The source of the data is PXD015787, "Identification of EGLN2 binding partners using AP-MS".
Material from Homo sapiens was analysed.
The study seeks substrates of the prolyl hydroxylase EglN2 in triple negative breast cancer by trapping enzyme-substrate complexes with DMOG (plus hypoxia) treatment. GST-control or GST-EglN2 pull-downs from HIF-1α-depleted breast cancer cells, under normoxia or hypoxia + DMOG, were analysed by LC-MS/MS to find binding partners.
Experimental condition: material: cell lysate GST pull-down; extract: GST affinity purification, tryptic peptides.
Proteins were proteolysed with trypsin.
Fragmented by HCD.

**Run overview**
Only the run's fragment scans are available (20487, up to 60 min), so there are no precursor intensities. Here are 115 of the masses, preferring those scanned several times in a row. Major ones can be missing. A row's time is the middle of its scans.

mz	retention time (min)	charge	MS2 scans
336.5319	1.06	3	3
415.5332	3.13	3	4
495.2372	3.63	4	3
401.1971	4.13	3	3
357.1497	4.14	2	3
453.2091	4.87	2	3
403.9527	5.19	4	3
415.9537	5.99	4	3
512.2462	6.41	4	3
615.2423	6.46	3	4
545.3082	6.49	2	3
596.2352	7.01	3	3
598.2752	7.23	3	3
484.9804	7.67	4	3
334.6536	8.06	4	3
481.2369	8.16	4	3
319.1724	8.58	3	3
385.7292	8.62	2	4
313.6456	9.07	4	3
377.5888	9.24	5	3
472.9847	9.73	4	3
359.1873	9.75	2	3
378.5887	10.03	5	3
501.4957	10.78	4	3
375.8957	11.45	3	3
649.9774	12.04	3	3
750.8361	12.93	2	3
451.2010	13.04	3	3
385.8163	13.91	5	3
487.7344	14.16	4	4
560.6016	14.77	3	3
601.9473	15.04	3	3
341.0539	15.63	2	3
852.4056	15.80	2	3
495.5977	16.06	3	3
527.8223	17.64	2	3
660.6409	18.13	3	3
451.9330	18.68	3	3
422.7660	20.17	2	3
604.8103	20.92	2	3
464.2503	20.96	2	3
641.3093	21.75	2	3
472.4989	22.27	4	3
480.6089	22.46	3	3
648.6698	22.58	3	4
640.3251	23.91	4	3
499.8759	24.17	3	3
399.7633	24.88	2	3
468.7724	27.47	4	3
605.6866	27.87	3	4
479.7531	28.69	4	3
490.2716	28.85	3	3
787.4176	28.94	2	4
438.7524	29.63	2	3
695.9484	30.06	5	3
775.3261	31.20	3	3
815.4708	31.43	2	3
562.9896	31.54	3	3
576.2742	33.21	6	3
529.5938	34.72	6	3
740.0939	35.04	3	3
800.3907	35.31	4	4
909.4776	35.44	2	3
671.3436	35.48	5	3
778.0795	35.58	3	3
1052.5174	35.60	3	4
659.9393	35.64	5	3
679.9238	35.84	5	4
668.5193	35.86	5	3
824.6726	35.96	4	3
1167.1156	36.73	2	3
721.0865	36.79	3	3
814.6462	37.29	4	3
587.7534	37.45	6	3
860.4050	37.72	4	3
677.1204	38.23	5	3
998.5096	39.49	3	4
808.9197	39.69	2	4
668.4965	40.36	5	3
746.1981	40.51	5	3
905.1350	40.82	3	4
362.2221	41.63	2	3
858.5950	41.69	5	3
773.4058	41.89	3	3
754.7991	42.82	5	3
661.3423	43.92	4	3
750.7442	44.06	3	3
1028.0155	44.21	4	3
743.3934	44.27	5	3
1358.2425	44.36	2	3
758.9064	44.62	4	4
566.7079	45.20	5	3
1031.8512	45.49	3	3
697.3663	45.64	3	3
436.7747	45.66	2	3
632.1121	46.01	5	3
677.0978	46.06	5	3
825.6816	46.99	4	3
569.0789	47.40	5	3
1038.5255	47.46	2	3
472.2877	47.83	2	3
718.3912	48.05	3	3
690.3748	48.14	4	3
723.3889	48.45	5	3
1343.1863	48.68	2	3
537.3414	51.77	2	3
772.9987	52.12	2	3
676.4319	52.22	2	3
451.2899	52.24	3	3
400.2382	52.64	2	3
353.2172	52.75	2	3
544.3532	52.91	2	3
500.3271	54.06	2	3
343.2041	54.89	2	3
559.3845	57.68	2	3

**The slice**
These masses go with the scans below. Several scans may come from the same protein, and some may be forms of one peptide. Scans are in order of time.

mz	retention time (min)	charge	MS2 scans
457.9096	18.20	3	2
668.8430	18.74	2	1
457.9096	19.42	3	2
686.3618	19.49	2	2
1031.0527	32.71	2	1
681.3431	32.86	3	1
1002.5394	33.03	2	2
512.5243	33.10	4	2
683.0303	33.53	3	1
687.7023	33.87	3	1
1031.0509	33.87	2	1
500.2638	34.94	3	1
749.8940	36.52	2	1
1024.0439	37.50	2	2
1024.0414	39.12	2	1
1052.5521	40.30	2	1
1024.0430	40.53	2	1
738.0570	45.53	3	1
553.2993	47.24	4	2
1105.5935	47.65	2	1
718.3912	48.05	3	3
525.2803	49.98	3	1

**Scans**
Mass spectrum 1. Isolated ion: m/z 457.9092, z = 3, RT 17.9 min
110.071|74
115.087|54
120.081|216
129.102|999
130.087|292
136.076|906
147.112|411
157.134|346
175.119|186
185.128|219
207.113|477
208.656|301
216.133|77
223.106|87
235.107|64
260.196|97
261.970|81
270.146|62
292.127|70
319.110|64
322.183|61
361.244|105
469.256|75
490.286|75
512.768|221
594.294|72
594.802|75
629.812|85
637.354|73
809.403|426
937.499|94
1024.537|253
Peptide call: IAYSKD[Carbamidomethyl]FETLK (prob. 0.85)
Source protein: Glutathione S-transferase class-mu 26 kDa isozyme (P08515, Schistosoma japonicum)
Peak annotations: 120.081: immonium F | 129.102: y1-18 | 130.087: y1-17 | 136.076: immonium Y | 147.112: y1 | 157.134: a2 | 185.128: b2 | 207.113: internal AY-28 | 216.133: internal SK | 235.107: internal AY | 260.196: y2 | 361.244: y3 | 469.256: y7^2 | 490.286: y4 | 512.768: y8^2 | 594.294: y9^2 | 629.812: y10^2 | 637.354: y5 | 809.403: y6 | 937.499: y7 | 1024.537: y8

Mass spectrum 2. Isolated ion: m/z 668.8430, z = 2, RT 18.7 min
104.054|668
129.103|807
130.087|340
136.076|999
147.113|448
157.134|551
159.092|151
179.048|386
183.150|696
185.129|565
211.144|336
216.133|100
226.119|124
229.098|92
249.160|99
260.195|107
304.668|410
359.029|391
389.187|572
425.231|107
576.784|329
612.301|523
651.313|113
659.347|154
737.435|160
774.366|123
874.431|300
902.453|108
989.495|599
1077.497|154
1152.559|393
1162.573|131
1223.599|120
Compared with scan 1, this peptide measures about 35.03 Da lighter. Recurring here: scan 1's b2, y1 and y2. Shifted by that mass, divided by the ion's charge: that scan's y6 to 774.366, y7 to 902.453, y8 to 989.495, y9^2 to 576.784, y10^2 to 612.301.
Peptide call: IAYSKDFETLK plus a sodium ion in place of a proton (+21.982 Da), site not determined (prob. 0.90)
Source protein: Glutathione S-transferase class-mu 26 kDa isozyme (P08515, Schistosoma japonicum)
Peak annotations: 129.103: y1-18 | 130.087: y1-17 | 136.076: immonium Y | 147.113: y1 | 157.134: a2 | 185.129: b2 | 216.133: internal SK | 260.195: y2 | 576.784: y9^2 | 612.301: y10^2 | 659.347: y5 | 774.366: y6 | 902.453: y7 | 989.495: y8 | 1077.497: b9 | 1152.559: y9 | 1223.599: y10

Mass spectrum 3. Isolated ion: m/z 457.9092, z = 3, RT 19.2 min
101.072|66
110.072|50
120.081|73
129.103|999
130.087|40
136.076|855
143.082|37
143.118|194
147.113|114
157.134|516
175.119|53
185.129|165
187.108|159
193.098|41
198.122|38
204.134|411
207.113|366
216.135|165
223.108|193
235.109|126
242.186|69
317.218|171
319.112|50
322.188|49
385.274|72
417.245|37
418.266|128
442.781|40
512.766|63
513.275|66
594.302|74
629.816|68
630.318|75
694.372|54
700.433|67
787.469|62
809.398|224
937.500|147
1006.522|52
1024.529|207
Peptide call: unidentified

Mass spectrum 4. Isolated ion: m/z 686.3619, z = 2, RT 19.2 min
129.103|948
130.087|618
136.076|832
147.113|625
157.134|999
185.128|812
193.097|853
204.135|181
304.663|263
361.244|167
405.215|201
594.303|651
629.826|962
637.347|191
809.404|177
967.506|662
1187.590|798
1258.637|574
Peptide call: IAYSKD[Carbamidomethyl]FETLK (prob. 0.45)
Source protein: Glutathione S-transferase class-mu 26 kDa isozyme (P08515, Schistosoma japonicum), if the peptide is right
Peak annotations: 129.103: y1-18 | 130.087: y1-17 | 136.076: immonium Y | 147.113: y1 | 157.134: a2 | 185.128: b2 | 361.244: y3 | 594.303: y9^2 | 629.826: y10^2 | 637.347: y5 | 809.404: y6 | 1187.590: y9 | 1258.637: y10

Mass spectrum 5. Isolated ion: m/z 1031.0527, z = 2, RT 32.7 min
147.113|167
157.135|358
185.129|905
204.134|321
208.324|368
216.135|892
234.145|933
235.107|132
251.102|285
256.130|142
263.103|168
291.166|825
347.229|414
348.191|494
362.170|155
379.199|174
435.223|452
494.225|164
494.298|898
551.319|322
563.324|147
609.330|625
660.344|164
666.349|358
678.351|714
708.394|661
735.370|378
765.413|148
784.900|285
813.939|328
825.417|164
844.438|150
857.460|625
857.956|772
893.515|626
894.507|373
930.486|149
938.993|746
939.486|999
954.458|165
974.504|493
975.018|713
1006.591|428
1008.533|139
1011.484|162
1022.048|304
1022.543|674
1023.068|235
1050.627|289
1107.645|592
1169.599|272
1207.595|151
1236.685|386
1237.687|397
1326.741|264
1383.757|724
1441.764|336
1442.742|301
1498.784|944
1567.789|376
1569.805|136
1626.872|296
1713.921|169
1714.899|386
Peptide call: IAYSKDFETLK[Carbamidomethyl]VDFLSK (prob. 0.40) / IAYSKDFETLKVD[Carbamidomethyl]FLSK (prob. 0.35)
Source protein: Glutathione S-transferase class-mu 26 kDa isozyme (P08515, Schistosoma japonicum), if the peptide is right
Peak annotations (best match): 147.113: y1 | 157.135: a2 | 185.129: b2 | 216.135: y2-18 | 234.145: y2 | 235.107: internal AY | 251.102: internal YS | 263.103: internal DF | 347.229: y3 | 348.191: b3 | 362.170: internal VDF | 379.199: internal YSK | 435.223: b4 | 494.225: internal YSKD | 494.298: y4 | 563.324: b5 | 609.330: y5 | 660.344: b6-18 | 678.351: b6 | 708.394: y6 | 813.939: y13^2 | 825.417: b7 | 857.460: y14^2 | 857.956: y14^2 isotope | 893.515: y7 | 930.486: y15-17^2 | 938.993: y15^2 | 954.458: b8 | 974.504: y16^2 | 1006.591: y8 | 1022.048: precursor-18^2 | 1022.543: precursor-17^2 | 1107.645: y9 | 1236.685: y10 | 1237.687: y10 isotope | 1383.757: y11 | 1498.784: y12 | 1567.789: b13 | 1626.872: y13 | 1713.921: y14 | 1714.899: b14

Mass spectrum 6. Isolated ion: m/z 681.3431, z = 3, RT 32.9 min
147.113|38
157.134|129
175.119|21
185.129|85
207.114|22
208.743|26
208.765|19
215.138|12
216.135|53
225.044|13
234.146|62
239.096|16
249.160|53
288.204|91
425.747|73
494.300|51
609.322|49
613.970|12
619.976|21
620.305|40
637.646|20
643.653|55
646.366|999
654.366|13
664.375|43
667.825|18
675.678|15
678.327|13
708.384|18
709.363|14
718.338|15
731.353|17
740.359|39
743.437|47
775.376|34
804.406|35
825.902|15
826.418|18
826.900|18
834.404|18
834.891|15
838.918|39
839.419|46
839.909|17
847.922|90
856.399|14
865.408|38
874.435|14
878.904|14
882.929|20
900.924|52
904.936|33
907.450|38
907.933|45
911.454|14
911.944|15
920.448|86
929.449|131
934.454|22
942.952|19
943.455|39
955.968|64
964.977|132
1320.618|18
Compared with scan 1, the neutral mass is about 670.30 Da heavier. The peaks in common include that scan's b2 and y1. Moved by the same mass, divided by the ion's charge: that scan's y7^2 to 804.406 (y13^2 here), y8^2 to 847.922 (y14^2 here), y9^2 to 929.449 (y15^2 here), y10^2 to 964.977 (y16^2 here).
Peptide call: IAYSKDFETLKVDFLSK with a calcium ion in place of two protons (+37.947 Da) (unlocalised) (prob. 0.90)
Source protein: Glutathione S-transferase class-mu 26 kDa isozyme (P08515, Schistosoma japonicum)
Peak annotations: 147.113: y1 | 157.134: a2 | 185.129: b2 | 216.135: y2-18 | 234.146: y2 | 494.300: y4 | 609.322: y5 | 619.976: y15^3 | 620.305: y15^3 isotope | 643.653: y16^3 | 667.825: b11^2 | 675.678: precursor-17^3 | 708.384: y6 | 731.353: y12-18^2 | 740.359: y12^2 | 804.406: y13^2 | 838.918: y14-18^2 | 839.419: y14-17^2 | 847.922: y14^2 | 904.936: b15^2 | 920.448: y15-18^2 | 929.449: y15^2 | 955.968: y16-18^2 | 964.977: y16^2

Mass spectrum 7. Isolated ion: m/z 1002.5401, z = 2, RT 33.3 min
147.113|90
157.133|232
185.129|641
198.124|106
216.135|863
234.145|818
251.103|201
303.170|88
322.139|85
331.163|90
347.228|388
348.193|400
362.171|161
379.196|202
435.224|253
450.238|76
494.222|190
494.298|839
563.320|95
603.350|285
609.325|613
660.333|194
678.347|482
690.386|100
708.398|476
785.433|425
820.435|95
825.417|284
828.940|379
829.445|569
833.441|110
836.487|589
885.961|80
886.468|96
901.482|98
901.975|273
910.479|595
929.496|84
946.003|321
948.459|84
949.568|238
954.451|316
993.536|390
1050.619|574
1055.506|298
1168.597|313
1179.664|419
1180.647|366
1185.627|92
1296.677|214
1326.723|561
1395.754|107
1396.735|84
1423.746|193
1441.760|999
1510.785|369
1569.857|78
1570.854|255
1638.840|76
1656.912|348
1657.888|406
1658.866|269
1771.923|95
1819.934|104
Against scan 6, this peptide measures about 37.94 Da lighter. Recurring here: that scan's b2, y1, y2, y4, y5 and y6. Moved by the same mass, divided by the ion's charge: scan 6's b15^2 to 885.961, y13^2 to 785.433, y14^2 to 828.940, y15^2 to 910.479, y16^2 to 946.003.
Peptide call: IAYSKDFETLKVDFLSK (prob. 0.99)
Source protein: Glutathione S-transferase class-mu 26 kDa isozyme (P08515, Schistosoma japonicum)
Peak annotations: 147.113: y1 | 157.133: a2 | 185.129: b2 | 216.135: y2-18 | 234.145: y2 | 251.103: internal YS | 322.139: internal AYS | 331.163: internal SKD | 347.228: y3 | 348.193: b3 | 362.171: internal VDF | 379.196: internal YSK | 435.224: b4 | 450.238: internal AYSK | 494.222: internal YSKD | 494.298: y4 | 563.320: b5 | 609.325: y5 | 660.333: b6-18 | 678.347: b6 | 690.386: y6-18 | 708.398: y6 | 785.433: y13^2 | 825.417: b7 | 828.940: y14^2 | 829.445: y14^2 isotope | 836.487: y7 | 885.961: b15^2 | 886.468: b15^2 isotope | 901.482: y15-18^2 | 901.975: y15-17^2 | 910.479: y15^2 | 929.496: b16^2 | 946.003: y16^2 | 949.568: y8 | 954.451: b8 | 993.536: precursor-18^2 | 1050.619: y9 | 1055.506: b9 | 1168.597: b10 | 1179.664: y10 | 1296.677: b11 | 1326.723: y11 | 1395.754: b12 | 1423.746: y12-18 | 1441.760: y12 | 1510.785: b13 | 1569.857: y13 | 1819.934: y15

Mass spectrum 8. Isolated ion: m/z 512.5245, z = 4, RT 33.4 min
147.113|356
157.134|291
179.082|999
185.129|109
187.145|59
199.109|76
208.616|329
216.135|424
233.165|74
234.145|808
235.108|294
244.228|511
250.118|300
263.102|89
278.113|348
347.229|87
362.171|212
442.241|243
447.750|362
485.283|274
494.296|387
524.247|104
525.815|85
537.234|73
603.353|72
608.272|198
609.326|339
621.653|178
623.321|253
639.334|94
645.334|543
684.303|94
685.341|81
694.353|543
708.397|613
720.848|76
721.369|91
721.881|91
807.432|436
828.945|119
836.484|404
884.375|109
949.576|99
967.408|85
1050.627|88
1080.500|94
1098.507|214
Relative to scan 7, this peptide measures about 43.00 Da heavier. Shared peaks include scan 7's y3, y4, y5, y6, y7, y8, y9 and y14^2. Moved by the same mass: scan 7's b9 to 1098.507.
Peptide call: [Carbamyl]-IAYSKDFETLKVDFLSK (prob. 0.85)
Source protein: Glutathione S-transferase class-mu 26 kDa isozyme (P08515, Schistosoma japonicum)
Peak annotations: 147.113: y1 | 216.135: y2-18 | 234.145: y2 | 347.229: y3 | 362.171: internal VDF | 494.296: y4 | 525.815: y9^2 | 609.326: y5 | 708.397: y6 | 828.945: y14^2 | 836.484: y7 | 949.576: y8 | 1050.627: y9 | 1080.500: b9-18 | 1098.507: b9

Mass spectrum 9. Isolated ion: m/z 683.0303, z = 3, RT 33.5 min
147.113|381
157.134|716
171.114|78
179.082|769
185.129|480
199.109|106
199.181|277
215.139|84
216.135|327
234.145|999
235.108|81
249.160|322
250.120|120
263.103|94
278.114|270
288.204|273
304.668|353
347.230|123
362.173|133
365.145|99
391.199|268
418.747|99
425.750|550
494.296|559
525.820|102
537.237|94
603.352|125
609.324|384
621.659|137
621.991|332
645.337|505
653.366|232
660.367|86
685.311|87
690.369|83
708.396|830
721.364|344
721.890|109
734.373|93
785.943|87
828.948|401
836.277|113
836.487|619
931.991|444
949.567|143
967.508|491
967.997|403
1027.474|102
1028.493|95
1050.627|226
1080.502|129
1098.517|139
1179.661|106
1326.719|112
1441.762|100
Peptide call: none found

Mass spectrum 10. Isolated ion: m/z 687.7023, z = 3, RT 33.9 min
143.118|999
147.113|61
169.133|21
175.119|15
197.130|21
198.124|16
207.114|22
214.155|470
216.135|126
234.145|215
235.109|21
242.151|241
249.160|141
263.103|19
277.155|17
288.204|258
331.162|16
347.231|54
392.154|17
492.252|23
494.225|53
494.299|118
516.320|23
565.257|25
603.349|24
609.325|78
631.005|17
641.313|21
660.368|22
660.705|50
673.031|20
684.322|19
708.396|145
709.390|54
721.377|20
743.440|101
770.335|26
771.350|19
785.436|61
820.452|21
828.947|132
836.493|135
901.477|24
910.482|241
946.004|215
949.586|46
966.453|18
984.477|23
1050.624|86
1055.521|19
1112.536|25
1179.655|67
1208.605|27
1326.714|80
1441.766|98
Compared with scan 7, the neutral mass is about 57.02 Da heavier. The peaks in common include that scan's y9, y10, y11, y12, y13^2, y14^2, y15^2 and y16^2. Moved by the same mass: scan 7's b2 to 242.151, b4 to 492.252, b9 to 1112.536.
Peptide call: [Carbamidomethyl]-IAYSKDFETLKVDFLSK (prob. 0.90)
Source protein: Glutathione S-transferase class-mu 26 kDa isozyme (P08515, Schistosoma japonicum)
Peak annotations: 143.118: a1 | 147.113: y1 | 207.114: internal AY-28 | 214.155: a2 | 216.135: y2-18 | 234.145: y2 | 235.109: internal AY | 242.151: b2 | 263.103: internal DF | 331.162: internal SKD | 347.231: y3 | 492.252: b4 | 494.225: internal YSKD | 494.299: y4 | 609.325: y5 | 631.005: y16^3 | 708.396: y6 | 721.377: y12^2 | 785.436: y13^2 | 828.947: y14^2 | 836.493: y7 | 901.477: y15-18^2 | 910.482: y15^2 | 946.004: y16^2 | 949.586: y8 | 1050.624: y9 | 1112.536: b9 | 1179.655: y10 | 1208.605: b10-17 | 1326.714: y11 | 1441.766: y12

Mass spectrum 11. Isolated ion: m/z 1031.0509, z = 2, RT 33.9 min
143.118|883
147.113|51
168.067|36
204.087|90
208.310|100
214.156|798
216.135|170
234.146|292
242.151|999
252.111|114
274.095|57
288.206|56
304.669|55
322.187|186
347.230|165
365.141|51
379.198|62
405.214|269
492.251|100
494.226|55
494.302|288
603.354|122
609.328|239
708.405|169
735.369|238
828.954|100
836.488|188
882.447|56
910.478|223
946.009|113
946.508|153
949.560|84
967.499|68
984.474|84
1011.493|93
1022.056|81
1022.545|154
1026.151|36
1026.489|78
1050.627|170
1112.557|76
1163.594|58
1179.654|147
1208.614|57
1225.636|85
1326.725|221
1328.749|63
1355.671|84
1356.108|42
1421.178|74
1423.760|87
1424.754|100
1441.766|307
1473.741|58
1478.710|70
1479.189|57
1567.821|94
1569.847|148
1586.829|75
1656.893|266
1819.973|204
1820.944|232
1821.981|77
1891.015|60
The same neutral mass as scan 10, in a different charge state and at about the same time. The peaks in common include that scan's y7, y9, y10, y11, y12, y14^2, y15^2 and y16^2.
Peptide call: [Carbamidomethyl]-IAYSKDFETLKVDFLSK (prob. 0.85)
Source protein: Glutathione S-transferase class-mu 26 kDa isozyme (P08515, Schistosoma japonicum)
Peak annotations: 143.118: a1 | 147.113: y1 | 214.156: a2 | 216.135: y2-18 | 234.146: y2 | 242.151: b2 | 347.230: y3 | 379.198: internal YSK | 405.214: b3 | 492.251: b4 | 494.226: internal YSKD | 494.302: y4 | 609.328: y5 | 708.405: y6 | 735.369: b6 | 828.954: y14^2 | 836.488: y7 | 882.447: b7 | 910.478: y15^2 | 946.009: y16^2 | 946.508: y16^2 isotope | 949.560: y8 | 1011.493: b8 | 1022.056: precursor-18^2 | 1022.545: precursor-17^2 | 1050.627: y9 | 1179.654: y10 | 1208.614: b10-17 | 1225.636: b10 | 1326.725: y11 | 1423.760: y12-18 | 1424.754: y12-17 | 1441.766: y12 | 1567.821: b13 | 1569.847: y13 | 1656.893: y14 | 1819.973: y15 | 1891.015: y16

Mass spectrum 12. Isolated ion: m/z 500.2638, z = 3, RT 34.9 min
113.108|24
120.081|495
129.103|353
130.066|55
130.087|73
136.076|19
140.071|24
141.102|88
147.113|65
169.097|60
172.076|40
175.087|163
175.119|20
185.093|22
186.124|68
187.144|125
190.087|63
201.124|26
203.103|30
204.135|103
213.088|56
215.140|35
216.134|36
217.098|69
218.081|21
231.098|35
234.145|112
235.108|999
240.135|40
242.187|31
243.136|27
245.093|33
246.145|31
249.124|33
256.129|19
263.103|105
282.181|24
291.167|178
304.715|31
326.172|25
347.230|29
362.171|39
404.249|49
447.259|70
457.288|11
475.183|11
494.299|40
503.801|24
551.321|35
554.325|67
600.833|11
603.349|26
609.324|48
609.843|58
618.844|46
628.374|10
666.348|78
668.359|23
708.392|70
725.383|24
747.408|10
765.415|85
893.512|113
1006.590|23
Peptide call: DFETLKVD[Carbamidomethyl]FLSK (prob. 0.50) / DFETLK[Carbamidomethyl]VDFLSK (prob. 0.20)
Source protein: Glutathione S-transferase class-mu 26 kDa isozyme (P08515, Schistosoma japonicum), if the peptide is right
Peak annotations (best match): 120.081: immonium F | 129.103: y1-18 | 130.087: y1-17 | 147.113: y1 | 187.144: internal TL-28 | 201.124: internal LS | 203.103: internal ET-28 | 213.088: internal ET-18 | 215.140: internal TL | 216.134: y2-18 | 231.098: internal ET | 234.145: y2 | 235.108: a2 | 242.187: internal LK | 245.093: b2-18 | 263.103: b2 | 347.230: y3 | 447.259: y7^2 | 475.183: b4-18 | 494.299: y4 | 503.801: y8^2 | 554.325: y9^2 | 609.843: y10-18^2 | 618.844: y10^2 | 666.348: y5 | 747.408: y6-18 | 765.415: y6 | 893.512: y7 | 1006.590: y8

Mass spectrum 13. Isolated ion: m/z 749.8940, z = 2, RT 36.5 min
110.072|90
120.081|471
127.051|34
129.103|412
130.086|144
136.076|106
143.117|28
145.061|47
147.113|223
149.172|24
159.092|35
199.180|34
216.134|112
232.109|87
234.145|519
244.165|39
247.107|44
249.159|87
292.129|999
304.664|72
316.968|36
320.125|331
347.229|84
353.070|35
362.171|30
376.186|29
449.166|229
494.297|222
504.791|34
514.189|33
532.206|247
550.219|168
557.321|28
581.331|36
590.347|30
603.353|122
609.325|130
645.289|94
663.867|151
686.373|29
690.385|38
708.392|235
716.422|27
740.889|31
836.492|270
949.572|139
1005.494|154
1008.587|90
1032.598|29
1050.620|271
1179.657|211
Compared with scan 7, this peptide measures about 505.29 Da lighter. The peaks in common include that scan's y3, y4, y5, y6, y7, y8, y9 and y10. Moved by the same mass: that scan's b7 to 320.125 (b2 here), b8 to 449.166 (b3 here), b9 to 550.219 (b4 here), b13 to 1005.494 (b8 here).
Peptide call: [Carbamidomethyl]-DFETLKVDFLSK (prob. 0.85)
Source protein: Glutathione S-transferase class-mu 26 kDa isozyme (P08515, Schistosoma japonicum)
Peak annotations: 120.081: immonium F | 129.103: y1-18 | 130.086: y1-17 | 145.061: a1 | 147.113: y1 | 216.134: y2-18 | 234.145: y2 | 292.129: a2 | 320.125: b2 | 347.229: y3 | 362.171: internal VDF | 376.186: internal DFL | 449.166: b3 | 494.297: y4 | 532.206: b4-18 | 550.219: b4 | 581.331: y10-18^2 | 609.325: y5 | 645.289: b5-18 | 663.867: y11^2 | 690.385: y6-18 | 708.392: y6 | 740.889: precursor-18^2 | 836.492: y7 | 949.572: y8 | 1005.494: b8 | 1032.598: y9-18 | 1050.620: y9 | 1179.657: y10

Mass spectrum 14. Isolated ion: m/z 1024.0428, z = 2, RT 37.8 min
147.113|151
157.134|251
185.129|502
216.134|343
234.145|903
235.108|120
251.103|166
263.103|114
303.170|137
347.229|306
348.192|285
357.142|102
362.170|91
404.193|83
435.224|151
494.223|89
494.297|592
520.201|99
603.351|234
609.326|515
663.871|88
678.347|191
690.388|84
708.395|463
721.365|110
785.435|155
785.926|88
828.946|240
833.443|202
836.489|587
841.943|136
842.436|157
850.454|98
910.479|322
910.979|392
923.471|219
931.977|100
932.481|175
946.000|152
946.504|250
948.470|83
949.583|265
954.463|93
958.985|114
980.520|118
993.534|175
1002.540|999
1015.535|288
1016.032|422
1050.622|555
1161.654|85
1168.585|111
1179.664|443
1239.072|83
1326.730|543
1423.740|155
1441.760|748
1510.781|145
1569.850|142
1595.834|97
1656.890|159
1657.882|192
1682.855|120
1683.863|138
Same neutral mass as scan 8, at another charge, but 4 min later. A modification may sit on another residue here, which would move the fragments between the two sites. Shared peaks include scan 8's y1, y2, y3, y4, y5, y6, y7 and y9.
Peptide call: IAYSK[Carbamyl]DFETLKVDFLSK (prob. 0.80) / [Carbamyl]-IAYSKDFETLKVDFLSK (prob. 0.10)
Source protein: Glutathione S-transferase class-mu 26 kDa isozyme (P08515, Schistosoma japonicum)
Peak annotations (best match): 147.113: y1 | 157.134: a2 | 185.129: b2 | 216.134: y2-18 | 234.145: y2 | 235.108: internal AY | 251.103: internal YS | 263.103: internal DF | 347.229: y3 | 348.192: b3 | 362.170: internal VDF | 435.224: b4 | 494.297: y4 | 609.326: y5 | 663.871: y11^2 | 690.388: y6-18 | 708.395: y6 | 836.489: y7 | 841.943: y14-17^2 | 850.454: y14^2 | 923.471: y15-17^2 | 931.977: y15^2 | 932.481: y15^2 isotope | 958.985: y16-17^2 | 1015.535: precursor-17^2 | 1016.032: precursor-17^2 isotope | 1050.622: y9 | 1161.654: y10-18 | 1179.664: y10 | 1326.730: y11 | 1423.740: y12-18 | 1441.760: y12 | 1595.834: y13-17 | 1682.855: b14-18 | 1683.863: b14-18 isotope

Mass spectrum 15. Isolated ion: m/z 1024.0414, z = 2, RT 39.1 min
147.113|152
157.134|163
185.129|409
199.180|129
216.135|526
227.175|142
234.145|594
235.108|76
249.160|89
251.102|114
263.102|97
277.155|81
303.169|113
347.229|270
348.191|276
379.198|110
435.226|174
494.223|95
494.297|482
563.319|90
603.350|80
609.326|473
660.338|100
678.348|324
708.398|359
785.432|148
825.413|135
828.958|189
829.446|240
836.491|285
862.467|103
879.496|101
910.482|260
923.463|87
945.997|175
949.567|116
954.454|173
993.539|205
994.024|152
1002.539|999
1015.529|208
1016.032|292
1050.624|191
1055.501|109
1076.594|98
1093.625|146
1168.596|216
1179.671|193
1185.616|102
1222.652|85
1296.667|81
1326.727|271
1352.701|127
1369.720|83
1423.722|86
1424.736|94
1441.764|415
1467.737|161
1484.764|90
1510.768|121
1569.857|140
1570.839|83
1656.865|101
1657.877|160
The same neutral mass as scan 8, in a different charge state, but 6 min later. A modification may sit on another residue here, which would move the fragments between the two sites. Shared peaks include that scan's y1, y2, y3, y4, y5 and y6.
Peptide call: IAYSKDFETLK[Carbamyl]VDFLSK (prob. 0.90)
Source protein: Glutathione S-transferase class-mu 26 kDa isozyme (P08515, Schistosoma japonicum)
Peak annotations: 147.113: y1 | 157.134: a2 | 185.129: b2 | 216.135: y2-18 | 234.145: y2 | 235.108: internal AY | 251.102: internal YS | 263.102: internal DF | 347.229: y3 | 348.191: b3 | 379.198: internal YSK | 435.226: b4 | 494.223: internal YSKD | 494.297: y4 | 563.319: b5 | 609.326: y5 | 660.338: b6-18 | 678.348: b6 | 708.398: y6 | 825.413: b7 | 862.467: y7-17 | 879.496: y7 | 923.463: y15-17^2 | 954.454: b8 | 1015.529: precursor-17^2 | 1016.032: precursor-17^2 isotope | 1055.501: b9 | 1076.594: y9-17 | 1093.625: y9 | 1168.596: b10 | 1222.652: y10 | 1352.701: y11-17 | 1369.720: y11 | 1467.737: y12-17 | 1484.764: y12

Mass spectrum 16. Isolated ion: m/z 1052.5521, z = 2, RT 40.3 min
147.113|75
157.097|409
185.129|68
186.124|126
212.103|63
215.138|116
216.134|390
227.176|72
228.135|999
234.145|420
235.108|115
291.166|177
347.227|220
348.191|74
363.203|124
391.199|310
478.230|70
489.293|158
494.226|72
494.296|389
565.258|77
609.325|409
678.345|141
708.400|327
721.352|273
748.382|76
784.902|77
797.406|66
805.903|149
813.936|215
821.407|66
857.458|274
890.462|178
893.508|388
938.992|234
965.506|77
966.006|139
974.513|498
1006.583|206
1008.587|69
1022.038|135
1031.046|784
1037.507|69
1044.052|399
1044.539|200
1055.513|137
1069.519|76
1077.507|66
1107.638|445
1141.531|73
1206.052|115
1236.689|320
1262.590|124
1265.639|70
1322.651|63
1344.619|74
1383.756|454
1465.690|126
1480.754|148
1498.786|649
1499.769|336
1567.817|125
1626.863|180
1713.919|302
Compared with scan 11, this peptide measures about 43.00 Da heavier. Recurring here: scan 11's y1, y2, y3, y4, y5 and y6.
Peptide call: IAYSKDFETLK[Succinyl]VDFLSK (prob. 0.80)
Source protein: Glutathione S-transferase class-mu 26 kDa isozyme (P08515, Schistosoma japonicum), if the peptide is right
Peak annotations: 147.113: y1 | 185.129: b2 | 216.134: y2-18 | 234.145: y2 | 347.227: y3 | 348.191: b3 | 391.199: internal KDF | 478.230: internal SKDF | 494.226: internal YSKD | 494.296: y4 | 609.325: y5 | 678.345: b6 | 708.400: y6 | 748.382: b12^2 | 805.903: b13^2 | 1037.507: b9-18 | 1055.513: b9

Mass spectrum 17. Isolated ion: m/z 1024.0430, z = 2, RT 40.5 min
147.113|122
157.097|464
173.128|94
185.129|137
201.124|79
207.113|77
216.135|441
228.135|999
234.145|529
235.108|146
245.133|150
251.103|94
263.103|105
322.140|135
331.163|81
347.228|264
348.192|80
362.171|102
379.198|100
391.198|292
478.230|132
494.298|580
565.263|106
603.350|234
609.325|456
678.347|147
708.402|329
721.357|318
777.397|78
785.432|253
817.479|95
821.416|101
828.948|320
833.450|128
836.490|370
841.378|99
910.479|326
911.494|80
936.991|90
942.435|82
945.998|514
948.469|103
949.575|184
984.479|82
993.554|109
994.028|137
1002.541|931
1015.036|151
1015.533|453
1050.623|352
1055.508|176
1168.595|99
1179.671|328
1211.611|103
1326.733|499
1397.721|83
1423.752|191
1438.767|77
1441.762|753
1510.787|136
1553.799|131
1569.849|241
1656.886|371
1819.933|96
Same neutral mass as scan 8, at another charge, but 7 min later. Shared peaks include that scan's y3, y4, y5, y6, y7, y8, y9 and y14^2.
Peptide call: [Carbamyl]-IAYSKDFETLKVDFLSK (prob. 0.90)
Source protein: Glutathione S-transferase class-mu 26 kDa isozyme (P08515, Schistosoma japonicum)
Peak annotations: 147.113: y1 | 157.097: b1 | 173.128: internal LS-28 | 201.124: internal LS | 207.113: internal AY-28 | 216.135: y2-18 | 228.135: b2 | 234.145: y2 | 235.108: internal AY | 251.103: internal YS | 263.103: internal DF | 322.140: internal AYS | 331.163: internal SKD | 347.228: y3 | 348.192: internal FLS | 362.171: internal VDF | 379.198: internal YSK | 391.198: b3 | 478.230: b4 | 494.298: y4 | 609.325: y5 | 708.402: y6 | 721.357: b6 | 777.397: b13^2 | 785.432: y13^2 | 828.948: y14^2 | 836.490: y7 | 910.479: y15^2 | 936.991: y16-18^2 | 945.998: y16^2 | 949.575: y8 | 1015.036: precursor-18^2 | 1015.533: precursor-17^2 | 1050.623: y9 | 1179.671: y10 | 1326.733: y11 | 1423.752: y12-18 | 1438.767: b12 | 1441.762: y12 | 1553.799: b13 | 1569.849: y13 | 1656.886: y14

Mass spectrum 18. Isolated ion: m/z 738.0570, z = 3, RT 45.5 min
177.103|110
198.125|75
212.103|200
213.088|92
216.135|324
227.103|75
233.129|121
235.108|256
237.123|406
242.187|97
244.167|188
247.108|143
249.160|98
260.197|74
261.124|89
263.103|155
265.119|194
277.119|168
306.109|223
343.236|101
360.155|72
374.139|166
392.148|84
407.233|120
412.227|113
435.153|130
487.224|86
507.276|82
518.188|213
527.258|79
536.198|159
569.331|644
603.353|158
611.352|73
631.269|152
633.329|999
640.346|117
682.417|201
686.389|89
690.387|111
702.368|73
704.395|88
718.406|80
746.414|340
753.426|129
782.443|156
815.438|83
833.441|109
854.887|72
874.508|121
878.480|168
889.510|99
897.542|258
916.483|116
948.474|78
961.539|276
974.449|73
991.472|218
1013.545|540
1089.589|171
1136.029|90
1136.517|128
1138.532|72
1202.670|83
Peptide call: [Carbamyl]-DFETLKVDFLSKLPEM[Oxidation]LK (prob. 0.80)
Source protein: Glutathione S-transferase class-mu 26 kDa isozyme (P08515, Schistosoma japonicum), if the peptide is right
Peak annotations: 242.187: y2-18 | 260.197: y2 | 306.109: b2 | 343.236: y3-64 | 374.139: internal PEM[Oxidation] | 407.233: y3 | 435.153: b3 | 487.224: internal LPEM[Oxidation] | 518.188: b4-18 | 536.198: b4 | 569.331: y5-64 | 611.352: y10^2 | 631.269: b5-18 | 633.329: y5 | 682.417: y6-64 | 746.414: y6 | 782.443: y13^2 | 874.508: y7 | 889.510: y15^2 | 897.542: y8-64 | 961.539: y8 | 974.449: b8-17 | 991.472: b8

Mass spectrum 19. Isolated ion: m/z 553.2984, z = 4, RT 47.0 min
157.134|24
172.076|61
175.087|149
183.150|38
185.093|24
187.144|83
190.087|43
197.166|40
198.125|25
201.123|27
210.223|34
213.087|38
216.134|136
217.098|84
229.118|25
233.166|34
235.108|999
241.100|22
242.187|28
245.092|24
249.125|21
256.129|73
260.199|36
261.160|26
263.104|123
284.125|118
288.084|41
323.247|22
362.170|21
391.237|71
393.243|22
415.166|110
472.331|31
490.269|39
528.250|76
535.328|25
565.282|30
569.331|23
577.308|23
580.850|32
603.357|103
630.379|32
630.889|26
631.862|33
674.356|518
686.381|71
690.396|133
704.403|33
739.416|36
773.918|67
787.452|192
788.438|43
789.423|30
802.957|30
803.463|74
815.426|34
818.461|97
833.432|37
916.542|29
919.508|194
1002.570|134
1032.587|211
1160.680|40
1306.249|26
Peptide call: DFETLKVDFLSKLPE[Carbamidomethyl]MLK (prob. 0.70)
Source protein: Glutathione S-transferase class-mu 26 kDa isozyme (P08515, Schistosoma japonicum), if the peptide is right
Peak annotations: 198.125: internal SK-18 | 201.123: internal LS | 216.134: internal SK | 233.166: internal FL-28 | 235.108: a2 | 242.187: y2-18 | 245.092: b2-18 | 256.129: internal PE[Carbamidomethyl]-28 | 260.199: y2 | 261.160: internal FL | 263.104: b2 | 284.125: internal PE[Carbamidomethyl] | 362.170: internal VDF | 391.237: y3 | 415.166: internal PE[Carbamidomethyl]M | 490.269: internal KVDF | 528.250: internal LPE[Carbamidomethyl]M | 577.308: y4 | 631.862: y10^2 | 674.356: y5 | 787.452: y6 | 802.957: y13^2 | 815.426: b7-18 | 833.432: b7 | 1002.570: y8

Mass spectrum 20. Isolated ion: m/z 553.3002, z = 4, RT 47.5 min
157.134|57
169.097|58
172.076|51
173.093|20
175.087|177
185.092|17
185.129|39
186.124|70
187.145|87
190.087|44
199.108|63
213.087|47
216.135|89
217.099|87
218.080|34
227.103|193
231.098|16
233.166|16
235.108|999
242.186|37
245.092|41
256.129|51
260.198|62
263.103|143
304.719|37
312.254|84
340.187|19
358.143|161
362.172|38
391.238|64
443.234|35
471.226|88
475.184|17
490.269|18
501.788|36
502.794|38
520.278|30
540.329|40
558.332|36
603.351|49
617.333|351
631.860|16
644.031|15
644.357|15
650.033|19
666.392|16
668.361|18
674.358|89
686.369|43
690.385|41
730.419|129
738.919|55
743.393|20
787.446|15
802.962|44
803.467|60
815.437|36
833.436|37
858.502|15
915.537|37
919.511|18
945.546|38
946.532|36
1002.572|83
Peptide call: DFETLKVDFLSK[Carbamidomethyl]LPEMLK (prob. 0.75)
Source protein: Glutathione S-transferase class-mu 26 kDa isozyme (P08515, Schistosoma japonicum), if the peptide is right
Peak annotations: 199.108: internal PE-28 | 213.087: internal ET-18 | 227.103: internal PE | 231.098: internal ET | 235.108: a2 | 242.186: y2-18 | 245.092: b2-18 | 260.198: y2 | 263.103: b2 | 340.187: internal LPE | 358.143: internal PEM | 362.172: internal VDF | 391.238: y3 | 471.226: internal LPEM | 475.184: b4-18 | 490.269: internal KVDF | 501.788: y8^2 | 520.278: y4 | 558.332: y9^2 | 617.333: y5 | 631.860: y10^2 | 650.033: y16^3 | 730.419: y6 | 738.919: y12^2 | 802.962: y13^2 | 803.467: y13^2 isotope | 815.437: b7-18 | 833.436: b7 | 915.537: y7 | 1002.572: y8

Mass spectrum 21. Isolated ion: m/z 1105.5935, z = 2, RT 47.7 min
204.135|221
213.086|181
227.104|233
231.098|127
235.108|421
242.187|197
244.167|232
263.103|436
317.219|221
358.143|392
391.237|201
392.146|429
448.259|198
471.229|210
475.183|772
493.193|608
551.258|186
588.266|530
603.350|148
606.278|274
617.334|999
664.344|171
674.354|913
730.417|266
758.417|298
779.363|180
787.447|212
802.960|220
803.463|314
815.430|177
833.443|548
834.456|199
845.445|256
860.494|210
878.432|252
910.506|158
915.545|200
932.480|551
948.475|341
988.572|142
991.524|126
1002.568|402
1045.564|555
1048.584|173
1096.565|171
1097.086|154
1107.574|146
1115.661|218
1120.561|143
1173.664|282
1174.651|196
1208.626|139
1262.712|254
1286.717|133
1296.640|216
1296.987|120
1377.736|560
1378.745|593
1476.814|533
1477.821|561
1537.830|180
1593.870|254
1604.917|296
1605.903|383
Peptide call: no reliable match

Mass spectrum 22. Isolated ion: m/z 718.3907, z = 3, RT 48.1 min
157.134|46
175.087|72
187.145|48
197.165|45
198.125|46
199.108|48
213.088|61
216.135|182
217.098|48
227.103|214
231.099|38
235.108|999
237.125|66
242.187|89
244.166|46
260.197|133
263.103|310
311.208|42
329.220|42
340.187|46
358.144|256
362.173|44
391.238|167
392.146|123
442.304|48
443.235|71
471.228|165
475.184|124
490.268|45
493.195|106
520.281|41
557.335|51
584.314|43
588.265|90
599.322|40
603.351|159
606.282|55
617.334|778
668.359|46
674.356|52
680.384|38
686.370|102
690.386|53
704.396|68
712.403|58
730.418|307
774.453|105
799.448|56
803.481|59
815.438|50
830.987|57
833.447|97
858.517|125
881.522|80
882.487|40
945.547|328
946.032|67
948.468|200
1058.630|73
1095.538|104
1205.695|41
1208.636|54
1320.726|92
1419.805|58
Peptide call: DFETLKVDFLSKLPEMLK (prob. 0.99)
Source protein: Glutathione S-transferase class-mu 26 kDa isozyme (P08515, Schistosoma japonicum)
Peak annotations: 198.125: internal SK-18 | 199.108: internal PE-28 | 213.088: internal ET-18 | 216.135: internal SK | 227.103: internal PE | 231.099: internal ET | 235.108: a2 | 242.187: y2-18 | 260.197: y2 | 263.103: b2 | 311.208: internal LSK-18 | 329.220: internal LSK | 340.187: internal LPE | 358.144: internal PEM | 362.173: internal VDF | 391.238: y3 | 392.146: b3 | 442.304: internal TLKV | 471.228: internal LPEM | 475.184: b4-18 | 490.268: internal KVDF | 493.195: b4 | 520.281: y4 | 588.265: b5-18 | 599.322: y5-18 | 603.351: y10^2 | 606.282: b5 | 617.334: y5 | 712.403: y6-18 | 730.418: y6 | 774.453: y13^2 | 815.438: b7-18 | 830.987: y14^2 | 833.447: b7 | 858.517: y7 | 881.522: y15^2 | 945.547: y8 | 946.032: y16^2 | 948.468: b8 | 1058.630: y9 | 1095.538: b9 | 1205.695: y10 | 1320.726: y11 | 1419.805: y12

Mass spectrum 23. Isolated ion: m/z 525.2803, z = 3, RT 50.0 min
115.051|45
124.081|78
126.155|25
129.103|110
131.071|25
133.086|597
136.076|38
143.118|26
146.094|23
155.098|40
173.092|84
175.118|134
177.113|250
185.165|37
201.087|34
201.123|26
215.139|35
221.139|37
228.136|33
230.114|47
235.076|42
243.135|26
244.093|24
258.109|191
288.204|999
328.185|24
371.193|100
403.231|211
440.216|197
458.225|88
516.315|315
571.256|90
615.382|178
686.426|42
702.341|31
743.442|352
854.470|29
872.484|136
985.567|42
Peptide call: [Carbamidomethyl]-AEISMLEGAVLDIR (prob. 0.60) / AE[Carbamidomethyl]ISMLEGAVLDIR (prob. 0.10)
Source protein: Glutathione S-transferase class-mu 26 kDa isozyme (P08515, Schistosoma japonicum), if the peptide is right
Peak annotations (best match): 175.118: y1 | 201.123: internal IS | 215.139: internal EI-28 | 228.136: internal GAV | 230.114: a2 | 243.135: internal EI | 258.109: b2 | 288.204: y2 | 328.185: internal VLD | 371.193: b3 | 403.231: y3 | 440.216: b4-18 | 458.225: b4 | 516.315: y4 | 571.256: b5-18 | 615.382: y5 | 686.426: y6 | 743.442: y7 | 854.470: y8-18 | 872.484: y8 | 985.567: y9

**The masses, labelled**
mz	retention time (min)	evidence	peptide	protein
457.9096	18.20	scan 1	IAYSKD[Carbamidomethyl]FETLK	Glutathione S-transferase class-mu 26 kDa isozyme (P08515)
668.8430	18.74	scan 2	IAYSKDFETLK + a sodium ion in place of a proton (+21.982 Da) (site open)	Glutathione S-transferase class-mu 26 kDa isozyme (P08515)
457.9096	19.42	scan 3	not assigned	-
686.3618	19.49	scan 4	IAYSKD[Carbamidomethyl]FETLK (only a guess)	Glutathione S-transferase class-mu 26 kDa isozyme (P08515), if the peptide is right
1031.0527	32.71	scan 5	IAYSKDFETLK[Carbamidomethyl]VDFLSK (only a guess)	Glutathione S-transferase class-mu 26 kDa isozyme (P08515), if the peptide is right
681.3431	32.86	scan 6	IAYSKDFETLKVDFLSK + a calcium ion in place of two protons (+37.947 Da) (site open)	Glutathione S-transferase class-mu 26 kDa isozyme (P08515)
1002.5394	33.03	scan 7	IAYSKDFETLKVDFLSK	Glutathione S-transferase class-mu 26 kDa isozyme (P08515)
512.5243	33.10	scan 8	[Carbamyl]-IAYSKDFETLKVDFLSK	Glutathione S-transferase class-mu 26 kDa isozyme (P08515)
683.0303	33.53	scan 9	not assigned	-
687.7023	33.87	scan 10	[Carbamidomethyl]-IAYSKDFETLKVDFLSK	Glutathione S-transferase class-mu 26 kDa isozyme (P08515)
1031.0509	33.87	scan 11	[Carbamidomethyl]-IAYSKDFETLKVDFLSK	Glutathione S-transferase class-mu 26 kDa isozyme (P08515)
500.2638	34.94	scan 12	DFETLKVD[Carbamidomethyl]FLSK (only a guess)	Glutathione S-transferase class-mu 26 kDa isozyme (P08515), if the peptide is right
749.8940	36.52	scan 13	[Carbamidomethyl]-DFETLKVDFLSK	Glutathione S-transferase class-mu 26 kDa isozyme (P08515)
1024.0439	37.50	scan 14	IAYSK[Carbamyl]DFETLKVDFLSK (site uncertain)	Glutathione S-transferase class-mu 26 kDa isozyme (P08515)
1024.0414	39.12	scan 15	IAYSKDFETLK[Carbamyl]VDFLSK	Glutathione S-transferase class-mu 26 kDa isozyme (P08515)
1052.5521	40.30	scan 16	IAYSKDFETLK[Succinyl]VDFLSK (uncertain)	Glutathione S-transferase class-mu 26 kDa isozyme (P08515), if the peptide is right
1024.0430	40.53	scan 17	[Carbamyl]-IAYSKDFETLKVDFLSK	Glutathione S-transferase class-mu 26 kDa isozyme (P08515)
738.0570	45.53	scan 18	[Carbamyl]-DFETLKVDFLSKLPEM[Oxidation]LK (uncertain)	Glutathione S-transferase class-mu 26 kDa isozyme (P08515), if the peptide is right
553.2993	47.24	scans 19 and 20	DFETLKVDFLSK[Carbamidomethyl]LPEMLK (uncertain)	Glutathione S-transferase class-mu 26 kDa isozyme (P08515), if the peptide is right
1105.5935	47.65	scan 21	not assigned	-
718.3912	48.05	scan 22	DFETLKVDFLSKLPEMLK	Glutathione S-transferase class-mu 26 kDa isozyme (P08515)
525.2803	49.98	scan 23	[Carbamidomethyl]-AEISMLEGAVLDIR (uncertain)	Glutathione S-transferase class-mu 26 kDa isozyme (P08515), if the peptide is right

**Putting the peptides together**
- Scans 1, 2, 6, 7, 8, 10, 11, 13, 14, 15, 17 and 22: 4 peptides of Glutathione S-transferase class-mu 26 kDa isozyme (P08515, Schistosoma japonicum). These scans cover residues 109-131 of its 218 residues. Scans 4, 5, 12, 16, 18, 19, 20 and 23 may belong here too.